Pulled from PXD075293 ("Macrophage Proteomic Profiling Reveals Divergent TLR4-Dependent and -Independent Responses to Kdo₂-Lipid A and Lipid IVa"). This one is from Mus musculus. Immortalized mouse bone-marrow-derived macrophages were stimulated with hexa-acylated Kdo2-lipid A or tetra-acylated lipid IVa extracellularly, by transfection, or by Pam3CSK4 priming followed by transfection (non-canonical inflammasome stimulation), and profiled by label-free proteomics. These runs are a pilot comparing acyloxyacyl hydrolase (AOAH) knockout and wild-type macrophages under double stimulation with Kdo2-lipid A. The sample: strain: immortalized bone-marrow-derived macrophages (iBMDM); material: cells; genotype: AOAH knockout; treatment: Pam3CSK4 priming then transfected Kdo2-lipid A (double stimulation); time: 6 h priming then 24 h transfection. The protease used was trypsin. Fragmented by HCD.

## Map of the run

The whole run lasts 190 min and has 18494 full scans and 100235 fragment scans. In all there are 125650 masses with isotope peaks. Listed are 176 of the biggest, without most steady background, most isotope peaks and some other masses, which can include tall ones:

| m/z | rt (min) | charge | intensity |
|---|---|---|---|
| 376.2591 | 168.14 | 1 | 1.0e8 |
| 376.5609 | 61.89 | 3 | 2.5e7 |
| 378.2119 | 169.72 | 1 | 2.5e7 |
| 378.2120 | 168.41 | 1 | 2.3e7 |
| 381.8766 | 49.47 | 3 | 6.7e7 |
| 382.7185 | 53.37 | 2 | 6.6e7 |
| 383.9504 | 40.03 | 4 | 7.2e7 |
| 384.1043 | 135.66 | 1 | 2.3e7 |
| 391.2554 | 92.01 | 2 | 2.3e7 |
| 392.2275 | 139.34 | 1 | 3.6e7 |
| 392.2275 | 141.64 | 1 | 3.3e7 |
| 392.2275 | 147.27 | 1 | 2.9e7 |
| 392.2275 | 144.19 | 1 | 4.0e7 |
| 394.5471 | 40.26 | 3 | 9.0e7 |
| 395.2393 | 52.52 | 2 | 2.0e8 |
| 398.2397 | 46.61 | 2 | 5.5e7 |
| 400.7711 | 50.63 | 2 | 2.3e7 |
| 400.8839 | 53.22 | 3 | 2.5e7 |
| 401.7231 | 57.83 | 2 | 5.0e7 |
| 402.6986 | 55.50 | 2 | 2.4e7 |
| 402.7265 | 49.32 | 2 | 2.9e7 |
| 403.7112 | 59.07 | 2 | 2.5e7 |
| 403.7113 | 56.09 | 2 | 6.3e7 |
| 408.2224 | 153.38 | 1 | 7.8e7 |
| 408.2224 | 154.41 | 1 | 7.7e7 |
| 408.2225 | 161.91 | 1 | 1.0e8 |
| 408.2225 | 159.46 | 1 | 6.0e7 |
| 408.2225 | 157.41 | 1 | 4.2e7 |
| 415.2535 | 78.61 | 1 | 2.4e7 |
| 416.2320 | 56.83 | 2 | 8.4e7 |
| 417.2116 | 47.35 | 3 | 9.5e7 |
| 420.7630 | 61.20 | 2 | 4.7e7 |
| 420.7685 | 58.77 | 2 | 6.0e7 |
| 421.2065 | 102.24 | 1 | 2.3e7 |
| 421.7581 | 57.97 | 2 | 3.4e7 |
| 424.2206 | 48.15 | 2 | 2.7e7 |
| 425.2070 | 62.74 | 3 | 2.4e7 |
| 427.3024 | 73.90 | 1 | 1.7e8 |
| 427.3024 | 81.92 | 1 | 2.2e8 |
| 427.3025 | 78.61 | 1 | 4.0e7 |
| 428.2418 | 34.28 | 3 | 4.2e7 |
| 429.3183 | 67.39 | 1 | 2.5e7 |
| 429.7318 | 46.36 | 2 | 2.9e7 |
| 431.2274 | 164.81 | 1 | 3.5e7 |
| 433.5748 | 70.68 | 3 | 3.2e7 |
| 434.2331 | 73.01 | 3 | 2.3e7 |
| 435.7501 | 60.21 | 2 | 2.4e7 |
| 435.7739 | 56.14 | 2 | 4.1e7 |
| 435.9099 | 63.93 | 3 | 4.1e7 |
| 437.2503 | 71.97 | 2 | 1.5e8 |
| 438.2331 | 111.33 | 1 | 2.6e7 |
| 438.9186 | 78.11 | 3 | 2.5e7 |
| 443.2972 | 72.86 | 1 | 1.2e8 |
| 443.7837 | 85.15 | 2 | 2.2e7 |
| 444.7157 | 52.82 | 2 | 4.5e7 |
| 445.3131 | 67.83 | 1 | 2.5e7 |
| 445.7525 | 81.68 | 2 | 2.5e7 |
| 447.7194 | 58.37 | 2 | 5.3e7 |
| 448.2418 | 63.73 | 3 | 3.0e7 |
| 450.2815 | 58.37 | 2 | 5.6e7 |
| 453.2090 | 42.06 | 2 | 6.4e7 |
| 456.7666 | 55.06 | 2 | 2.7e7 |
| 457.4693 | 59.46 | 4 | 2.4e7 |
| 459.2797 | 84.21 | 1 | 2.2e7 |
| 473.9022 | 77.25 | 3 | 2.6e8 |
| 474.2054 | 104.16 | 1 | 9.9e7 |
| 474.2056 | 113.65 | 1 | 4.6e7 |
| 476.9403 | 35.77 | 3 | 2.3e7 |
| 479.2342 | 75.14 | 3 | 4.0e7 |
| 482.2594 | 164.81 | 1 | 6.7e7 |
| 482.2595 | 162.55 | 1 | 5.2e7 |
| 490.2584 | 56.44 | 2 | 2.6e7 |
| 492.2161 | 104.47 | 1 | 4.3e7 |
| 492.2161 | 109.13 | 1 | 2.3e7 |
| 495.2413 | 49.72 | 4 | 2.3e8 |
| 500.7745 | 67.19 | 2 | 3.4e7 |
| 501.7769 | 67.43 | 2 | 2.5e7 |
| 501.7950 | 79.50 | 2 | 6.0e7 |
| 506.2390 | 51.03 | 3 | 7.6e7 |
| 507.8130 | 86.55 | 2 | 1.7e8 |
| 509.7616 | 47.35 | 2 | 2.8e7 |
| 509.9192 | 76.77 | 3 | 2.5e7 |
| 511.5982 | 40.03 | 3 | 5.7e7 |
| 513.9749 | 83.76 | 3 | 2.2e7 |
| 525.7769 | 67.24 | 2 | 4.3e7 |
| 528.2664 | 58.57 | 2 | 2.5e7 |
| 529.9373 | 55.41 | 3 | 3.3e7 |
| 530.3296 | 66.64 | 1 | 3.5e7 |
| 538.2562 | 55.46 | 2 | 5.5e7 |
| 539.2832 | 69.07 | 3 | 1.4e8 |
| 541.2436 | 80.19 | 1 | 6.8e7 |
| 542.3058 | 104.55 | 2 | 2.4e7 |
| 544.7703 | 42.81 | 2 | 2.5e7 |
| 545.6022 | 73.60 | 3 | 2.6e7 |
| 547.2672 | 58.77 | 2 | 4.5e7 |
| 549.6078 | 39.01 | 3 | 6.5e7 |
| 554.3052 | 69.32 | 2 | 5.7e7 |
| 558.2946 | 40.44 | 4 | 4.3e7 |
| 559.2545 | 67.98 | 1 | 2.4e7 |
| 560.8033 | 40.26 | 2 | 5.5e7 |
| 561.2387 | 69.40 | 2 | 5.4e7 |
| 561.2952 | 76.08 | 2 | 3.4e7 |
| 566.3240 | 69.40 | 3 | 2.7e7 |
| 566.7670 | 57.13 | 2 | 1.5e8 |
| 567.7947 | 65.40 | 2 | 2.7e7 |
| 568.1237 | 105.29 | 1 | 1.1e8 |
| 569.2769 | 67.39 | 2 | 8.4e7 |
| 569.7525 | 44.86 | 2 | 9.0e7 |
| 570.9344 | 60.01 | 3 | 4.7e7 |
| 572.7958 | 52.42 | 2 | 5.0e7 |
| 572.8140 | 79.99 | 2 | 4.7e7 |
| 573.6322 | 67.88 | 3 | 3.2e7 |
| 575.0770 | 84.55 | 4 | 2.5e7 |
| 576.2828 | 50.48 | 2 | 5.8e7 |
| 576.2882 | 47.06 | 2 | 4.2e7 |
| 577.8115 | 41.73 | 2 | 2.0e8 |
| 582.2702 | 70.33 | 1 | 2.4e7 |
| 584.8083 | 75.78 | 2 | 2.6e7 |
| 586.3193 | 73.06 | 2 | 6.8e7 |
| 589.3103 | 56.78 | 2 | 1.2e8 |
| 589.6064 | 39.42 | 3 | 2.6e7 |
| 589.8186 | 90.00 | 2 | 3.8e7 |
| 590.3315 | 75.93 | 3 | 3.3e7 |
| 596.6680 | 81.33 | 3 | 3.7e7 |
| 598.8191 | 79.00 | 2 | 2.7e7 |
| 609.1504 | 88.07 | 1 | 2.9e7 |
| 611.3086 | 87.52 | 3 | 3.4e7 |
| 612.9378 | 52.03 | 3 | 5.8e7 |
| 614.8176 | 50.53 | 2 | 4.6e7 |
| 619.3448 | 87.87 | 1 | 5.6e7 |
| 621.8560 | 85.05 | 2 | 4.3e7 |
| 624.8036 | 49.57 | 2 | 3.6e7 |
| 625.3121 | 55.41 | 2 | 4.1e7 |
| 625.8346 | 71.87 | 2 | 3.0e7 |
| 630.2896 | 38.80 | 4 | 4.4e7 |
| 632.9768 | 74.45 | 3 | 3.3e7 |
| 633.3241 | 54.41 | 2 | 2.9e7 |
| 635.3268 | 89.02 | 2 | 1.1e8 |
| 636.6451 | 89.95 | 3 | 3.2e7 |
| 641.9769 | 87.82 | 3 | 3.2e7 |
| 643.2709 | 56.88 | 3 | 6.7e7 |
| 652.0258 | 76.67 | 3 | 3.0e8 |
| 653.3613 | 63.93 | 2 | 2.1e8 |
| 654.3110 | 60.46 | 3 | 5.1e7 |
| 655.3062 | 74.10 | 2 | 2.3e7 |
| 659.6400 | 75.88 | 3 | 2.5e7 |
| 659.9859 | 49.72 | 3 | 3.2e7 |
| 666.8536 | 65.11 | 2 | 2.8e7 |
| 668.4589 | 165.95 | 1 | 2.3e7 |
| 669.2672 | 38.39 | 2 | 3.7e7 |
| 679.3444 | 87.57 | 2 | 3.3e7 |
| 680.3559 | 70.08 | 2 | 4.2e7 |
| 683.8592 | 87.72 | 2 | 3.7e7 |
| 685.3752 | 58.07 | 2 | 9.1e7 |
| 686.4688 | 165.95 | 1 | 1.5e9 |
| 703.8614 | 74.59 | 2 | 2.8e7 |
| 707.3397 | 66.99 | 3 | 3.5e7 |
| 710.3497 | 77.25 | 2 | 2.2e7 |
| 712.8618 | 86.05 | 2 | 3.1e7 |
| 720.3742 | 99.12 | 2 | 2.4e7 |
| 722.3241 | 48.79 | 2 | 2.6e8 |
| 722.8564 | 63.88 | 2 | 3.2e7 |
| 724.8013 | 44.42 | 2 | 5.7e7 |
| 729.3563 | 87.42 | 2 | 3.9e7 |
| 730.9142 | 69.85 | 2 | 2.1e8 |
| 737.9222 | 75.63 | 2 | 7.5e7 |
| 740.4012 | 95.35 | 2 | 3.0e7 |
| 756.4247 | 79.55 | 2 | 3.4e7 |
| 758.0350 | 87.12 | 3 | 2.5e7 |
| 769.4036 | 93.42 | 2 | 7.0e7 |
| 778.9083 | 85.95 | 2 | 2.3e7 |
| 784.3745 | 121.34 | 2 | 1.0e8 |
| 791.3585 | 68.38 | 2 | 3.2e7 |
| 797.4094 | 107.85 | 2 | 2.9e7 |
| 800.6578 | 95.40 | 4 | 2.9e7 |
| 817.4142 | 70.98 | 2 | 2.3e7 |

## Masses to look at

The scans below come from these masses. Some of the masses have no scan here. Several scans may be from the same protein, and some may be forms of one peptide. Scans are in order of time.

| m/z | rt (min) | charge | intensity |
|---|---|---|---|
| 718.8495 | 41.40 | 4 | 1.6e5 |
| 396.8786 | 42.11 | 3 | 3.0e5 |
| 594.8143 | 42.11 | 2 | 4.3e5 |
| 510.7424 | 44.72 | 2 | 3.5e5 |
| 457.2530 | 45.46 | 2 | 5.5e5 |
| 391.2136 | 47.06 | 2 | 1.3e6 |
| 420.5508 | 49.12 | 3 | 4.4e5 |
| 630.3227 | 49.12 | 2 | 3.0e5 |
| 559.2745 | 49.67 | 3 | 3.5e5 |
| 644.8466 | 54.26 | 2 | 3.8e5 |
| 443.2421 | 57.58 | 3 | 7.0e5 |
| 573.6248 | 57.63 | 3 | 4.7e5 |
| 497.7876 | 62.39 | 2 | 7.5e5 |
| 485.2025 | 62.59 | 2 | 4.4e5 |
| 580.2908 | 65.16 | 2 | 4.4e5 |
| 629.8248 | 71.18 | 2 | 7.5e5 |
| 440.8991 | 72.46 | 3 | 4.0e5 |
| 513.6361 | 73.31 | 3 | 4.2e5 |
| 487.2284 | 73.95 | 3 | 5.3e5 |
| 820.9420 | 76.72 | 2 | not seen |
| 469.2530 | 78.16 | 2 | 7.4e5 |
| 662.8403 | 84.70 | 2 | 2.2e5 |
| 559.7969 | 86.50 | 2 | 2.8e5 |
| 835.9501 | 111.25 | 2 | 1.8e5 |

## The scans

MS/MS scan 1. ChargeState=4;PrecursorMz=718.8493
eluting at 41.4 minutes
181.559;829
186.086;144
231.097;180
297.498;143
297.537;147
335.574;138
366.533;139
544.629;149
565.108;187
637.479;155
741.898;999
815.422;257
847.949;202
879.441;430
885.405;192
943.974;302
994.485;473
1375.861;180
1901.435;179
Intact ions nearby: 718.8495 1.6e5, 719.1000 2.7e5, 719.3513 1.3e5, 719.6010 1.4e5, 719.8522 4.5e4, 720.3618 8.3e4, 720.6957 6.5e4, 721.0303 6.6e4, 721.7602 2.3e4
Fragment annotation: 741.898: y15++, 815.422: y16++, 879.441: y18++, 943.974: y19++, 994.485: y20++, 186.086: b2, 885.405: b9, 231.097: internal TE
Match: NAASQQDAVTEGAM[Oxidation]PAATGKDQPPSTGKK 0.60 / other 0.40

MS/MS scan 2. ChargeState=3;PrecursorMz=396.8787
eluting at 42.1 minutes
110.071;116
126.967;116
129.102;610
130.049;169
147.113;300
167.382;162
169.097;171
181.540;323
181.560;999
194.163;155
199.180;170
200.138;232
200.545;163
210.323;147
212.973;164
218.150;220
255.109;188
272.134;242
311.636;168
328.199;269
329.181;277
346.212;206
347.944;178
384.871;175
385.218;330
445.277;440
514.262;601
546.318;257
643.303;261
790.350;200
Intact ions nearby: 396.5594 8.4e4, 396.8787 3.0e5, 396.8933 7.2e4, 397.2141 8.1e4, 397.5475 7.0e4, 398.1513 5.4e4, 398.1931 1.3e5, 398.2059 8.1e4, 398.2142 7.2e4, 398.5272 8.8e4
Fragment annotation: 147.113: y1, 218.150: y2, 346.212: y3, 445.277: y4, 546.318: y5, 272.134: b2, 385.218: b3, 514.262: b4, 643.303: b5, 129.102: y1-H2O, 200.138: y2-H2O, 328.199: y3-H2O, 329.181: y3-NH3, 255.109: b2-NH3
Match: DRLEETVQAK 0.99

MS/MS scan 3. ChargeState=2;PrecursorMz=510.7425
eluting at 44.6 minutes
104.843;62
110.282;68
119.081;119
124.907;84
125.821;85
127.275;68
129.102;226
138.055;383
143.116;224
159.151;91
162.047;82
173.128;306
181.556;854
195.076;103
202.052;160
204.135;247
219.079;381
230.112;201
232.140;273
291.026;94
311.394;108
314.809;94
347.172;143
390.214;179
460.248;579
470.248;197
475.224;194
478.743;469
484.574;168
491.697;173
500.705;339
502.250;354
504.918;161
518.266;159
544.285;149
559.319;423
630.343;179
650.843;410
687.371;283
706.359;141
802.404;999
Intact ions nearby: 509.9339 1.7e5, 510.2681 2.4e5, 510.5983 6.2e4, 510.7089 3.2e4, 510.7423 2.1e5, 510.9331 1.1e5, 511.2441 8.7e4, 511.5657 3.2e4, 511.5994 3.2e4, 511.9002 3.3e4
Fragment annotation: 232.140: y2, 347.172: y3, 460.248: y4, 559.319: y5, 687.371: y7, 802.404: y8, 475.224: y9++, 219.079: b2, 478.743: prec-CH4SO++
Match: AM[Oxidation]DGAVLDGR 0.99

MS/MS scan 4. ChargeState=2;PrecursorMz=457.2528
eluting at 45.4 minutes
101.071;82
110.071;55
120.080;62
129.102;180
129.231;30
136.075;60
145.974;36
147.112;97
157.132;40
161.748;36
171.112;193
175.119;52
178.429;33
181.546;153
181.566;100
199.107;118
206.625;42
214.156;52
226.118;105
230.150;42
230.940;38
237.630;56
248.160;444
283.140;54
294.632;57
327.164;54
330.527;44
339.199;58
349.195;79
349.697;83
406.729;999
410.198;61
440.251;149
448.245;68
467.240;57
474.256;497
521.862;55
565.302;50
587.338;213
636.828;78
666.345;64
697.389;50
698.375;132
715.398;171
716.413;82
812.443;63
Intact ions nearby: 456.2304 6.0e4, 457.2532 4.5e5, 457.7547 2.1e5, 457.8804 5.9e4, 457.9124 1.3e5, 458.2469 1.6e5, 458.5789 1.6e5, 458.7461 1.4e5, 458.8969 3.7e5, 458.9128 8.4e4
Fragment annotation: 147.112: y1, 248.160: y2, 474.256: y4, 237.630: y4++, 587.338: y5, 715.398: y6, 812.443: y7, 406.729: y7++, 199.107: b2, 327.164: b3, 440.251: b4, 666.345: b6, 129.102: y1-H2O, 230.150: y2-H2O, 697.389: y6-H2O, 698.375: y6-NH3, 349.195: y6-H2O++, 171.112: a2, 448.245: prec-H2O++, 226.118: internal PQ, 339.199: internal PQI, 101.071: Q immonium
Match: TPQIPETK 0.99

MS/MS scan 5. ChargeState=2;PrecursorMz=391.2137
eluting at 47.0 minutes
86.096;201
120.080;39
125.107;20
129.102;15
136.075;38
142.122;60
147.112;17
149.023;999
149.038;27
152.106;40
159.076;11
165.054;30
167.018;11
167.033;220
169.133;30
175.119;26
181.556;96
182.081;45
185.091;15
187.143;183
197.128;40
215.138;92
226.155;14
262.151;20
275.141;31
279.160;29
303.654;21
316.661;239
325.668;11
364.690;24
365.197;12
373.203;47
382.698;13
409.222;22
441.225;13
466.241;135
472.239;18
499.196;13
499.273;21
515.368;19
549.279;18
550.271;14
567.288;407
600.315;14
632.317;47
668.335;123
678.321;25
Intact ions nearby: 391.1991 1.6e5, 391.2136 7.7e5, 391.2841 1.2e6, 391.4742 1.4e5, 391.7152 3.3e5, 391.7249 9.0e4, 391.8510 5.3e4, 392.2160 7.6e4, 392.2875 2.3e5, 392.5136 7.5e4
Fragment annotation: 175.119: y1, 262.151: y2, 409.222: y3, 466.241: y4, 567.288: y5, 668.335: y6, 215.138: b2, 373.203: b4, 549.279: y5-H2O, 275.141: y5-H2O++, 325.668: y6-H2O++, 197.128: b2-H2O, 187.143: a2, 382.698: prec-NH3++, 86.096: L/I immonium, 120.080: F immonium
Match: LTTGFSR 0.99

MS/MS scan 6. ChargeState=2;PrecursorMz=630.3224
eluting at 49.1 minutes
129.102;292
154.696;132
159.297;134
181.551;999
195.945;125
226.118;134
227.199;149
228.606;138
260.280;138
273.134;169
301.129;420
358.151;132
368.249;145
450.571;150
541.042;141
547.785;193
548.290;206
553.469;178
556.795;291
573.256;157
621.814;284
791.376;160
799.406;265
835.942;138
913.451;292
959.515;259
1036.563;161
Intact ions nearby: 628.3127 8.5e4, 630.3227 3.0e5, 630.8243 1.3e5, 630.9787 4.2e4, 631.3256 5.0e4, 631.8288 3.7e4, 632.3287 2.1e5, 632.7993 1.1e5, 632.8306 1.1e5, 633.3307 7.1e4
Fragment annotation: 959.515: y10, 301.129: b2, 358.151: b3, 799.406: b8, 913.451: b9, 556.795: b11++, 547.785: b11-H2O++, 273.134: a2, 621.814: prec-NH3++, 548.290: b11-H2O++ M+1
Match: HYGGLTGLNKAE 0.85 / other 0.15

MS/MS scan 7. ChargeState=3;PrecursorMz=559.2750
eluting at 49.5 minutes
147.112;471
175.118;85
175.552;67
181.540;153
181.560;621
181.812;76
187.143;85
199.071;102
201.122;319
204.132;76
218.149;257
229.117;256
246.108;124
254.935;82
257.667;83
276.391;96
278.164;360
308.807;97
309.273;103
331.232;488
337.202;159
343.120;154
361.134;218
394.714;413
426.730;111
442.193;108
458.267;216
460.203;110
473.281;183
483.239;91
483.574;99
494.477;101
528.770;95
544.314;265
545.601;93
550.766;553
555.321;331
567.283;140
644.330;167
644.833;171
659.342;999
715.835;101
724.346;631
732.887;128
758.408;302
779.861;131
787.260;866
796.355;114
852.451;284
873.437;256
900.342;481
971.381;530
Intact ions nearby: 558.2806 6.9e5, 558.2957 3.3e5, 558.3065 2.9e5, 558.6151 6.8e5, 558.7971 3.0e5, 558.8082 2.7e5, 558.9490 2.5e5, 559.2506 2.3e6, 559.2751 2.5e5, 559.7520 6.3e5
Fragment annotation: 175.118: y1, 458.267: y4, 555.321: y5, 278.164: y5++, 852.451: y8, 426.730: y8++, 644.330: y12++, 724.346: y13++, 229.117: b2, 715.835: y13-NH3++, 779.861: y14-H2O++, 201.122: a2, 644.833: y12++ M+1
Match: VEC[Carbamidomethyl]GSKYPEAPPSVR 0.90
Probably co-isolated: SGTDVDAANLR (2+), giving 246.108: b3, 361.134: b4, 460.203: b5, 473.281: y4, 544.314: y5, 659.342: y6, 758.408: y7, 873.437: y8

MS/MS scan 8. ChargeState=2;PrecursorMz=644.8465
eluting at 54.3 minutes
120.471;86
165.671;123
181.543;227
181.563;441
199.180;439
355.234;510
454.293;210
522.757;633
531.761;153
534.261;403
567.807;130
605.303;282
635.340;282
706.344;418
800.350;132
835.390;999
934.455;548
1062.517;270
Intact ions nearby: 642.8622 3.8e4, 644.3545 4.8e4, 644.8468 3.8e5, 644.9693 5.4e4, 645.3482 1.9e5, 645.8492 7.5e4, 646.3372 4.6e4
Fragment annotation: 534.261: y5, 605.303: y6, 706.344: y7, 835.390: y8, 934.455: y9, 1062.517: y10, 531.761: y10++, 355.234: b3, 522.757: y10-H2O++, 199.180: a2
Match: LLQVETASNSAR 0.99

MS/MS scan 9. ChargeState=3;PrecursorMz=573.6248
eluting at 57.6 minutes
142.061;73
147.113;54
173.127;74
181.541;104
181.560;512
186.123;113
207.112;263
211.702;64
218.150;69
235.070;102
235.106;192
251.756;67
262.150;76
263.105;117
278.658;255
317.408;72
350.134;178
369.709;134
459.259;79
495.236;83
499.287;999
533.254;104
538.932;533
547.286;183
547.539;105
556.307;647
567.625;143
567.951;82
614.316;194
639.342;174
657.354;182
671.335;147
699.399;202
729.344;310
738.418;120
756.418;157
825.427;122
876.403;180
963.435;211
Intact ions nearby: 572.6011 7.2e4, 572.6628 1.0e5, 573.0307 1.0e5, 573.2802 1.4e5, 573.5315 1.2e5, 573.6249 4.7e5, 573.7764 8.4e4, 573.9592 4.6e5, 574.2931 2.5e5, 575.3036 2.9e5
Fragment annotation: 147.113: y1, 218.150: y2, 499.287: y5, 614.316: y6, 729.344: y7, 876.403: y8, 963.435: y9, 556.307: b5, 278.658: b5++, 657.354: b6, 756.418: b7, 639.342: b6-H2O, 738.418: b7-H2O, 369.709: b7-H2O++, 567.625: prec-H2O+++, 567.951: prec-NH3+++, 186.123: internal KG, 207.112: internal SF-CO, 235.106: internal SF, 350.134: internal SFD
Match: [Carbamidomethyl]-LKGEATVSFDDPPSAK 0.55 / LK[Carbamidomethyl]GEATVSFDDPPSAK 0.10 / LKGE[Carbamidomethyl]ATVSFDDPPSAK 0.05 / other 0.30
Positional isomers that this scan does not fully resolve.

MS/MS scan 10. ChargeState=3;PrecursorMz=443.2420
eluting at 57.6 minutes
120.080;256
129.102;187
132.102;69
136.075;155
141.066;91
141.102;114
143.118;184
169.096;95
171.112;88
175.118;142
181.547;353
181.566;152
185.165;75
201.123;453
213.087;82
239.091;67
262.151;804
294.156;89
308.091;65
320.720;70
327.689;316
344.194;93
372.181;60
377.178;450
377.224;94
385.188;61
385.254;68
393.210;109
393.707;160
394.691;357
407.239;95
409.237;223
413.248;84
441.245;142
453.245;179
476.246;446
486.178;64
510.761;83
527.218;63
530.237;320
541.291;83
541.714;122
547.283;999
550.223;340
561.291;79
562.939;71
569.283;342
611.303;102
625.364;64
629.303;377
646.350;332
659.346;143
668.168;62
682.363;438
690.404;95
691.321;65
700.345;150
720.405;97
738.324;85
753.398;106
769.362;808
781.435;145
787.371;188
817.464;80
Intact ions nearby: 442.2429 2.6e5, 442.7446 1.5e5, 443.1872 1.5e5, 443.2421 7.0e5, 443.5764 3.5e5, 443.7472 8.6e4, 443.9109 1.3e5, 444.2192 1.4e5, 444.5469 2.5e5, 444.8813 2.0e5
Fragment annotation: 175.118: y1, 262.151: y2, 377.178: y3, 476.246: y4, 547.283: y5, 646.350: y6, 569.283: b5, 682.363: b6, 781.435: b7, 541.291: a5, 294.156: internal HGV, 407.239: internal HGVI, 120.080: F immonium
Match: FQHGVIVAVDSR 0.99

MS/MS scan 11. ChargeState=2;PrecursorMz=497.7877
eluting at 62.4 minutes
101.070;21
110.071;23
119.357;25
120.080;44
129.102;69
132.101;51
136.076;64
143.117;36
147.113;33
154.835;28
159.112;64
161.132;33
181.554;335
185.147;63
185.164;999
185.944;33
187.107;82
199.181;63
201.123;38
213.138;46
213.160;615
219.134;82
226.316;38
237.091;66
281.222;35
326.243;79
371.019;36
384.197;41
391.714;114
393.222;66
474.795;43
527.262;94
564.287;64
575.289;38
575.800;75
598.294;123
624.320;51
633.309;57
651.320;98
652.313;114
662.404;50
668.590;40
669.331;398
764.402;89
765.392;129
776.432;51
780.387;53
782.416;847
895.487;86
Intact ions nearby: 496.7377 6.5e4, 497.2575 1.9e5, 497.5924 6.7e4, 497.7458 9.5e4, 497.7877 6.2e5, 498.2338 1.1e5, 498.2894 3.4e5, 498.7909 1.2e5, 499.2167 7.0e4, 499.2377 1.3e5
Fragment annotation: 132.101: y1, 219.134: y2, 527.262: y5, 598.294: y6, 669.331: y7, 782.416: y8, 391.714: y8++, 895.487: y9, 213.160: b2, 326.243: b3, 662.404: b7, 776.432: b8, 201.123: y2-H2O, 651.320: y7-H2O, 652.313: y7-NH3, 764.402: y8-H2O, 765.392: y8-NH3, 185.164: a2, 393.222: internal IAAH, 110.071: H immonium
Match: VLIAAHGNSL 0.99

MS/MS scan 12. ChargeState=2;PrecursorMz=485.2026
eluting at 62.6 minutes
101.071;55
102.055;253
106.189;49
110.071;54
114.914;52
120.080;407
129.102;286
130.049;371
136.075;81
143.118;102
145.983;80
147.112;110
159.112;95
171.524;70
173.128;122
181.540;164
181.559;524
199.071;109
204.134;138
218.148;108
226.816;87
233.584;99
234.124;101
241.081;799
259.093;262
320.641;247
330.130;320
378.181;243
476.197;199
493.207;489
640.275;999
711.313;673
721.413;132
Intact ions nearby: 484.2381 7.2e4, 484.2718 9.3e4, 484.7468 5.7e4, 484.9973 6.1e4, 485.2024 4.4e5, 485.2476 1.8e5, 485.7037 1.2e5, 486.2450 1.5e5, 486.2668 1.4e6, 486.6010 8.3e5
Fragment annotation: 147.112: y1, 218.148: y2, 378.181: y3, 493.207: y4, 640.275: y5, 320.641: y5++, 711.313: y6, 130.049: b1, 259.093: b2, 330.130: b3, 129.102: y1-H2O, 241.081: b2-H2O, 102.055: a1, 476.197: prec-H2O++, 120.080: F immonium
Match: [Acetyl]-SEAFDC[Carbamidomethyl]AK 0.99

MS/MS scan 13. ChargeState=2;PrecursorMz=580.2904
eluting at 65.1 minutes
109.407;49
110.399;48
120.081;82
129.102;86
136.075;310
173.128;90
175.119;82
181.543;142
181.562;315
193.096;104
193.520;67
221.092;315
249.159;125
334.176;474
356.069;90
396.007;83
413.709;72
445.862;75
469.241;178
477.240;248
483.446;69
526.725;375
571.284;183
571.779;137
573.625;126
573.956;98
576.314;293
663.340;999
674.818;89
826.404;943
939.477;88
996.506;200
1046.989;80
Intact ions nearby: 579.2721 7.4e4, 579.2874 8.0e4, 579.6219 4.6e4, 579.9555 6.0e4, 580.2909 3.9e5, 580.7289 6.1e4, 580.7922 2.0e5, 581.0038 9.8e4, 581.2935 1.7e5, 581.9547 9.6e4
Fragment annotation: 175.119: y1, 477.240: y4, 576.314: y5, 663.340: y6, 826.404: y7, 413.709: y7++, 939.477: y8, 996.506: y9, 221.092: b2, 334.176: b3, 193.096: a2, 571.284: prec-H2O++, 571.779: prec-NH3++, 136.075: Y immonium
Match: YGLYSVTNSR 0.99

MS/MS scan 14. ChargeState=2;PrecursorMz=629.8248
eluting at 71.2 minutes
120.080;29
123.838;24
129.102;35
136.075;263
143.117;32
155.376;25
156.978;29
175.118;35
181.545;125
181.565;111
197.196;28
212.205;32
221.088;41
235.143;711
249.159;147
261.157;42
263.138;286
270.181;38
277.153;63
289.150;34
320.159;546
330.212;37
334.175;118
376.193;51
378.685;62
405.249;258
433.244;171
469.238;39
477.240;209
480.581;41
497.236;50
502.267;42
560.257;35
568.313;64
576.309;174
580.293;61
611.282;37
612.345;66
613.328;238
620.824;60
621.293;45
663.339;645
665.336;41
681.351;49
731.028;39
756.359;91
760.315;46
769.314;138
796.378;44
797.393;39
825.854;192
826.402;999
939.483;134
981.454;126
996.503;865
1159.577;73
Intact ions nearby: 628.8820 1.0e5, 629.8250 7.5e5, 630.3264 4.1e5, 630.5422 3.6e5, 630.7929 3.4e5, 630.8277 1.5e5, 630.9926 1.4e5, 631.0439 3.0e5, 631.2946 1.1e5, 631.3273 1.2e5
Compared with scan 13, the neutral mass is about 99.07 Da heavier. Recurring here: that scan's y1, y4, y5, y6, y7, y8 and y9. Shifted by that mass: that scan's b2 to 320.159 (b3 here), b3 to 433.244 (b4 here).
Fragment annotation: 175.118: y1, 376.193: y3, 477.240: y4, 576.309: y5, 663.339: y6, 826.402: y7, 939.483: y8, 996.503: y9, 1159.577: y10, 580.293: y10++, 263.138: b2, 320.159: b3, 433.244: b4, 235.143: a2, 405.249: a4, 620.824: prec-H2O++, 249.159: internal LY-CO, 277.153: internal LY, 334.175: internal YGL, 497.236: internal YGLY, 136.075: Y immonium
Match: VYGLYSVTNSR 0.99

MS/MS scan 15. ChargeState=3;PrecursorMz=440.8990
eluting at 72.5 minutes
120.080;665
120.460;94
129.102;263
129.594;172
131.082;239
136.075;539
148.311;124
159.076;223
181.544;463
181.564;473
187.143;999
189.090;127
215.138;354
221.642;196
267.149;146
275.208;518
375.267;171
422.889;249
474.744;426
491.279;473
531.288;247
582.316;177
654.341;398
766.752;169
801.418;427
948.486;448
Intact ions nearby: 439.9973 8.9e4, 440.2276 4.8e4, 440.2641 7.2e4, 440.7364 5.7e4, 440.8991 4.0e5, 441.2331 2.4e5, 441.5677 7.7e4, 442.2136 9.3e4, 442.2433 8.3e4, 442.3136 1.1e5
Fragment annotation: 275.208: y2, 491.279: y4, 654.341: y5, 801.418: y6, 948.486: y7, 474.744: y7++, 531.288: y8++, 159.076: b2, 129.102: y1-H2O, 129.594: y2-NH3++, 131.082: a2, 187.143: internal TL-CO, 215.138: internal TL, 120.080: F immonium, 136.075: Y immonium
Match: GTTLFFYTDKK 0.99

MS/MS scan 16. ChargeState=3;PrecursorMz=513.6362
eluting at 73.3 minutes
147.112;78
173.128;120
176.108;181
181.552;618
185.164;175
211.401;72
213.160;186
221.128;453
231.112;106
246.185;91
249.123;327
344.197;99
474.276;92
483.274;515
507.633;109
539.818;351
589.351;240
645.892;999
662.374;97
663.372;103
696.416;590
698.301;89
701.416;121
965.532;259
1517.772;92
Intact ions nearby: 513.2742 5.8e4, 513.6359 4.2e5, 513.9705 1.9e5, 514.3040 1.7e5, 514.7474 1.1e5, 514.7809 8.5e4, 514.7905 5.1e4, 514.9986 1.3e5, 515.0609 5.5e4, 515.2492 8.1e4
Fragment annotation: 147.112: y1, 246.185: y2, 965.532: y8, 483.274: y8++, 539.818: y9++, 589.351: y10++, 645.892: y11++, 696.416: y12++, 249.123: b2, 231.112: b2-H2O, 344.197: b3-H2O, 221.128: a2, 507.633: prec-H2O+++, 185.164: internal LV-CO, 213.160: internal LV
Match: FTLVLPKEEVHVK 0.99

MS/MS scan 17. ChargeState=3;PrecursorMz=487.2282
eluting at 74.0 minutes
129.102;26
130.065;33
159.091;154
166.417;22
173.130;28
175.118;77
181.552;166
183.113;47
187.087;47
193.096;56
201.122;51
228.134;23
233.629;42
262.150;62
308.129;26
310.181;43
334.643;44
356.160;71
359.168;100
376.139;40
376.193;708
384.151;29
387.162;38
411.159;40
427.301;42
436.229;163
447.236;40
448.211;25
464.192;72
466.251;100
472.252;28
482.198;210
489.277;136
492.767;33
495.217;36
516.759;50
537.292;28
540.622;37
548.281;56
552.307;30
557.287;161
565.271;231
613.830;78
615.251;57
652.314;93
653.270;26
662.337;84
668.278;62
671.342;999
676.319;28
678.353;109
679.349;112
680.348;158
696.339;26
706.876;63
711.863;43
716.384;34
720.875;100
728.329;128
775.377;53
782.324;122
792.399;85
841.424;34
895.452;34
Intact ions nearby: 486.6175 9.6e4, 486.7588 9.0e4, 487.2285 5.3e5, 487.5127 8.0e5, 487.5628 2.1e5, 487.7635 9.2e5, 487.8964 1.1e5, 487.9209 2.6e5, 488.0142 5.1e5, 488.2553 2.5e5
Fragment annotation: 436.229: y3, 565.271: y4, 678.353: y5, 792.399: y6, 411.159: b4, 482.198: b5, 668.278: b6, 334.643: b6++, 782.324: b7, 775.377: y6-NH3, 464.192: b5-H2O, 159.091: W immonium
Match: HGESAWNLENRF 0.99

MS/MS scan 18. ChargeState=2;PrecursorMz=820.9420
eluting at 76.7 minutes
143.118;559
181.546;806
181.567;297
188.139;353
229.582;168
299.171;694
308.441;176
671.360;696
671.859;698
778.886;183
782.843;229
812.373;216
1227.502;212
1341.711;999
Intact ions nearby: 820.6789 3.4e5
Fragment annotation: no assignments
Match: not identified

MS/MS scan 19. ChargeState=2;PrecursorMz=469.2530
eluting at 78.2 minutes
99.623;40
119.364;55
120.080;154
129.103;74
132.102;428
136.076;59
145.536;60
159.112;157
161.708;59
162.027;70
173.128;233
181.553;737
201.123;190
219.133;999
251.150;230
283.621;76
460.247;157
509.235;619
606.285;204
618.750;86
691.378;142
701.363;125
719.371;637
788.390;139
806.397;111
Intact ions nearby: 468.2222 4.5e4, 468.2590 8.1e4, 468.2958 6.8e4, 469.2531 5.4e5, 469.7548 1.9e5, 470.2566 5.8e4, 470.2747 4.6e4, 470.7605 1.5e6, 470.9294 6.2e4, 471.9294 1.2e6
Fragment annotation: 132.102: y1, 219.133: y2, 251.150: b2, 509.235: b4, 606.285: b5, 719.371: b6, 806.397: b7, 201.123: y2-H2O, 701.363: b6-H2O, 788.390: b7-H2O, 691.378: a6, 460.247: prec-H2O++
Match: HLEEPLSL 0.99

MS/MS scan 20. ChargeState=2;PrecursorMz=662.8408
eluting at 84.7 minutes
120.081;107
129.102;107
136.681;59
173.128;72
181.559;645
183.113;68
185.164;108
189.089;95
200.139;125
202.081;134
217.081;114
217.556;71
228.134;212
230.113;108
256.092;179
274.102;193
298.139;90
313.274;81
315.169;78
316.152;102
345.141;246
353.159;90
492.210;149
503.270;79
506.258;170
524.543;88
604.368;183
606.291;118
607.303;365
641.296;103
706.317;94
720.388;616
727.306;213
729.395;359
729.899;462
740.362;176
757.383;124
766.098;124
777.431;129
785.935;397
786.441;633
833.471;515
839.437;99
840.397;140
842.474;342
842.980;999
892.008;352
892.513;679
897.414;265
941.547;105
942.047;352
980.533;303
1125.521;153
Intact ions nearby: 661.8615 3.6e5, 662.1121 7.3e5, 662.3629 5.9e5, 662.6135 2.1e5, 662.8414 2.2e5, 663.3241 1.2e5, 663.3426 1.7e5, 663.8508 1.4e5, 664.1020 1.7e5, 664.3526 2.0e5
Fragment annotation: 506.258: y4, 607.303: y5, 720.388: y6, 833.471: y7, 980.533: y8, 217.081: b2, 274.102: b3, 345.141: b4, 492.210: b5, 256.092: b3-H2O, 189.089: a2, 230.113: internal TGA, 120.081: F immonium
Match: DTGAFLITTTER 0.99

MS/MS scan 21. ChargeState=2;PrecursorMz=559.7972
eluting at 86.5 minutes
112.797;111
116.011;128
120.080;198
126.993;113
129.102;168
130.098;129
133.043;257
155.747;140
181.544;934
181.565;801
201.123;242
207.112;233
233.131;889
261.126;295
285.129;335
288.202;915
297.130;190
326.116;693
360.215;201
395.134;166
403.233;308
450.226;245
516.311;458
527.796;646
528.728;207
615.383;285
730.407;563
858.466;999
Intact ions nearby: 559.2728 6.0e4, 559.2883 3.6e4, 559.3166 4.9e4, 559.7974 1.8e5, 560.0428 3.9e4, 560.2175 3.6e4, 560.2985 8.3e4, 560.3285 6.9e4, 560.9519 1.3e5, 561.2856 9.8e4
Fragment annotation: 288.202: y2, 403.233: y3, 516.311: y4, 615.383: y5, 730.407: y6, 858.466: y7, 261.126: b2, 233.131: a2, 527.796: prec-CH4SO++
Match: M[Oxidation]LQDVLDLR 0.98

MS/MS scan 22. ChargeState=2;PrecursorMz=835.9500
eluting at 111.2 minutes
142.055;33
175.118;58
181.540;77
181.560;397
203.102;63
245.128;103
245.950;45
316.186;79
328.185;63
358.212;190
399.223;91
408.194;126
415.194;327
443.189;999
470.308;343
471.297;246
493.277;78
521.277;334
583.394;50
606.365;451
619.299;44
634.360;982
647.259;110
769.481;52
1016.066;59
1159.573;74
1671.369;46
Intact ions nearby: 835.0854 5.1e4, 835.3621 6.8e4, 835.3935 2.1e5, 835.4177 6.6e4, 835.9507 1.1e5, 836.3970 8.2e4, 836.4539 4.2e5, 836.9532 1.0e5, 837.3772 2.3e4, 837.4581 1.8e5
Fragment annotation: 175.118: y1, 470.308: y4, 583.394: y5, 769.481: y6, 1159.573: y9, 328.185: b3, 399.223: b4
Match: VLDAIDQM[Oxidation]WLPVVR 0.90

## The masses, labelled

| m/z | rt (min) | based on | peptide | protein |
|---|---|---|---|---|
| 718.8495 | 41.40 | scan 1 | NAASQQDAVTEGAM[Oxidation]PAATGKDQPPSTGKK (uncertain) | Mybbp1a, if the peptide is right |
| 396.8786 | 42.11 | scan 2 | DRLEETVQAK | Coro1a |
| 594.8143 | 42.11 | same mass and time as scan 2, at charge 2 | DRLEETVQAK | Coro1a |
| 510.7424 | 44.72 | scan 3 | AM[Oxidation]DGAVLDGR | Srsf2 |
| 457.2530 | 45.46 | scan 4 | TPQIPETK | Mybbp1a |
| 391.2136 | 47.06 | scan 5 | LTTGFSR | Coro1a |
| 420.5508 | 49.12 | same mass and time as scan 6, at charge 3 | HYGGLTGLNKAE | Pgam1 (or a close relative) |
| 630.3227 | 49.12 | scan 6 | HYGGLTGLNKAE | Pgam1 (or a close relative) |
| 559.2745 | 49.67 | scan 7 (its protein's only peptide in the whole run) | VEC[Carbamidomethyl]GSKYPEAPPSVR | Ube2v2 (rests on one peptide) |
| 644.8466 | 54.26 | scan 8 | LLQVETASNSAR | Numa1 |
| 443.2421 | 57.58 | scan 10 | FQHGVIVAVDSR | Psmb8 |
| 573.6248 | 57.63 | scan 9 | [Carbamidomethyl]-LKGEATVSFDDPPSAK (uncertain) | Fus, if the peptide is right |
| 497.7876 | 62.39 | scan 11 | VLIAAHGNSL | Pgam1 (or a close relative) |
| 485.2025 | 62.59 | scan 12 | [Acetyl]-SEAFDC[Carbamidomethyl]AK | Fhl3 |
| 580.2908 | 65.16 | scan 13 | YGLYSVTNSR | Ptpn6 |
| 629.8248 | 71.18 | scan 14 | VYGLYSVTNSR | Ptpn6 |
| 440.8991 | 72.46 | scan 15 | GTTLFFYTDKK | Stap1 |
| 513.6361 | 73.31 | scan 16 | FTLVLPKEEVHVK | Stap1 |
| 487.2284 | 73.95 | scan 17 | HGESAWNLENRF | Pgam1 |
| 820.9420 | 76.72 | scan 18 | unknown | - |
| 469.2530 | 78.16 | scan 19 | HLEEPLSL | Coro1a |
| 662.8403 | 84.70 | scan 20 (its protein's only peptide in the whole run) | DTGAFLITTTER | Dok3 (rests on one peptide) |
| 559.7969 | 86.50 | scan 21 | M[Oxidation]LQDVLDLR | Eif4g1 (or a close relative) |
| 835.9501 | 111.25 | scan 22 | VLDAIDQM[Oxidation]WLPVVR | Pgam1 |

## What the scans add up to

- Scans 2, 5 and 19: 3 peptides of Coronin-1A (Coro1a, O89053). These scans cover residues 235-241, 254-261 and 452-461 of its 461 residues.
- Scans 6, 11, 17 and 22: 4 peptides of Phosphoglycerate mutase 1 (Pgam1, Q9DBJ1). These scans cover residues 11-22, 70-83, 91-102 and 181-190 of its 254 residues. 2 of the peptides could also come from a close relative.
- Scans 13 and 14: 2 peptides of Tyrosine-protein phosphatase non-receptor type 6 (Ptpn6, P29351). These scans cover residues 373-383 of its 595 residues.
- Scans 15 and 16: 2 peptides of Signal-transducing adaptor protein 1 (Stap1, Q9JM90). These scans cover residues 51-61 and 90-102 of its 297 residues.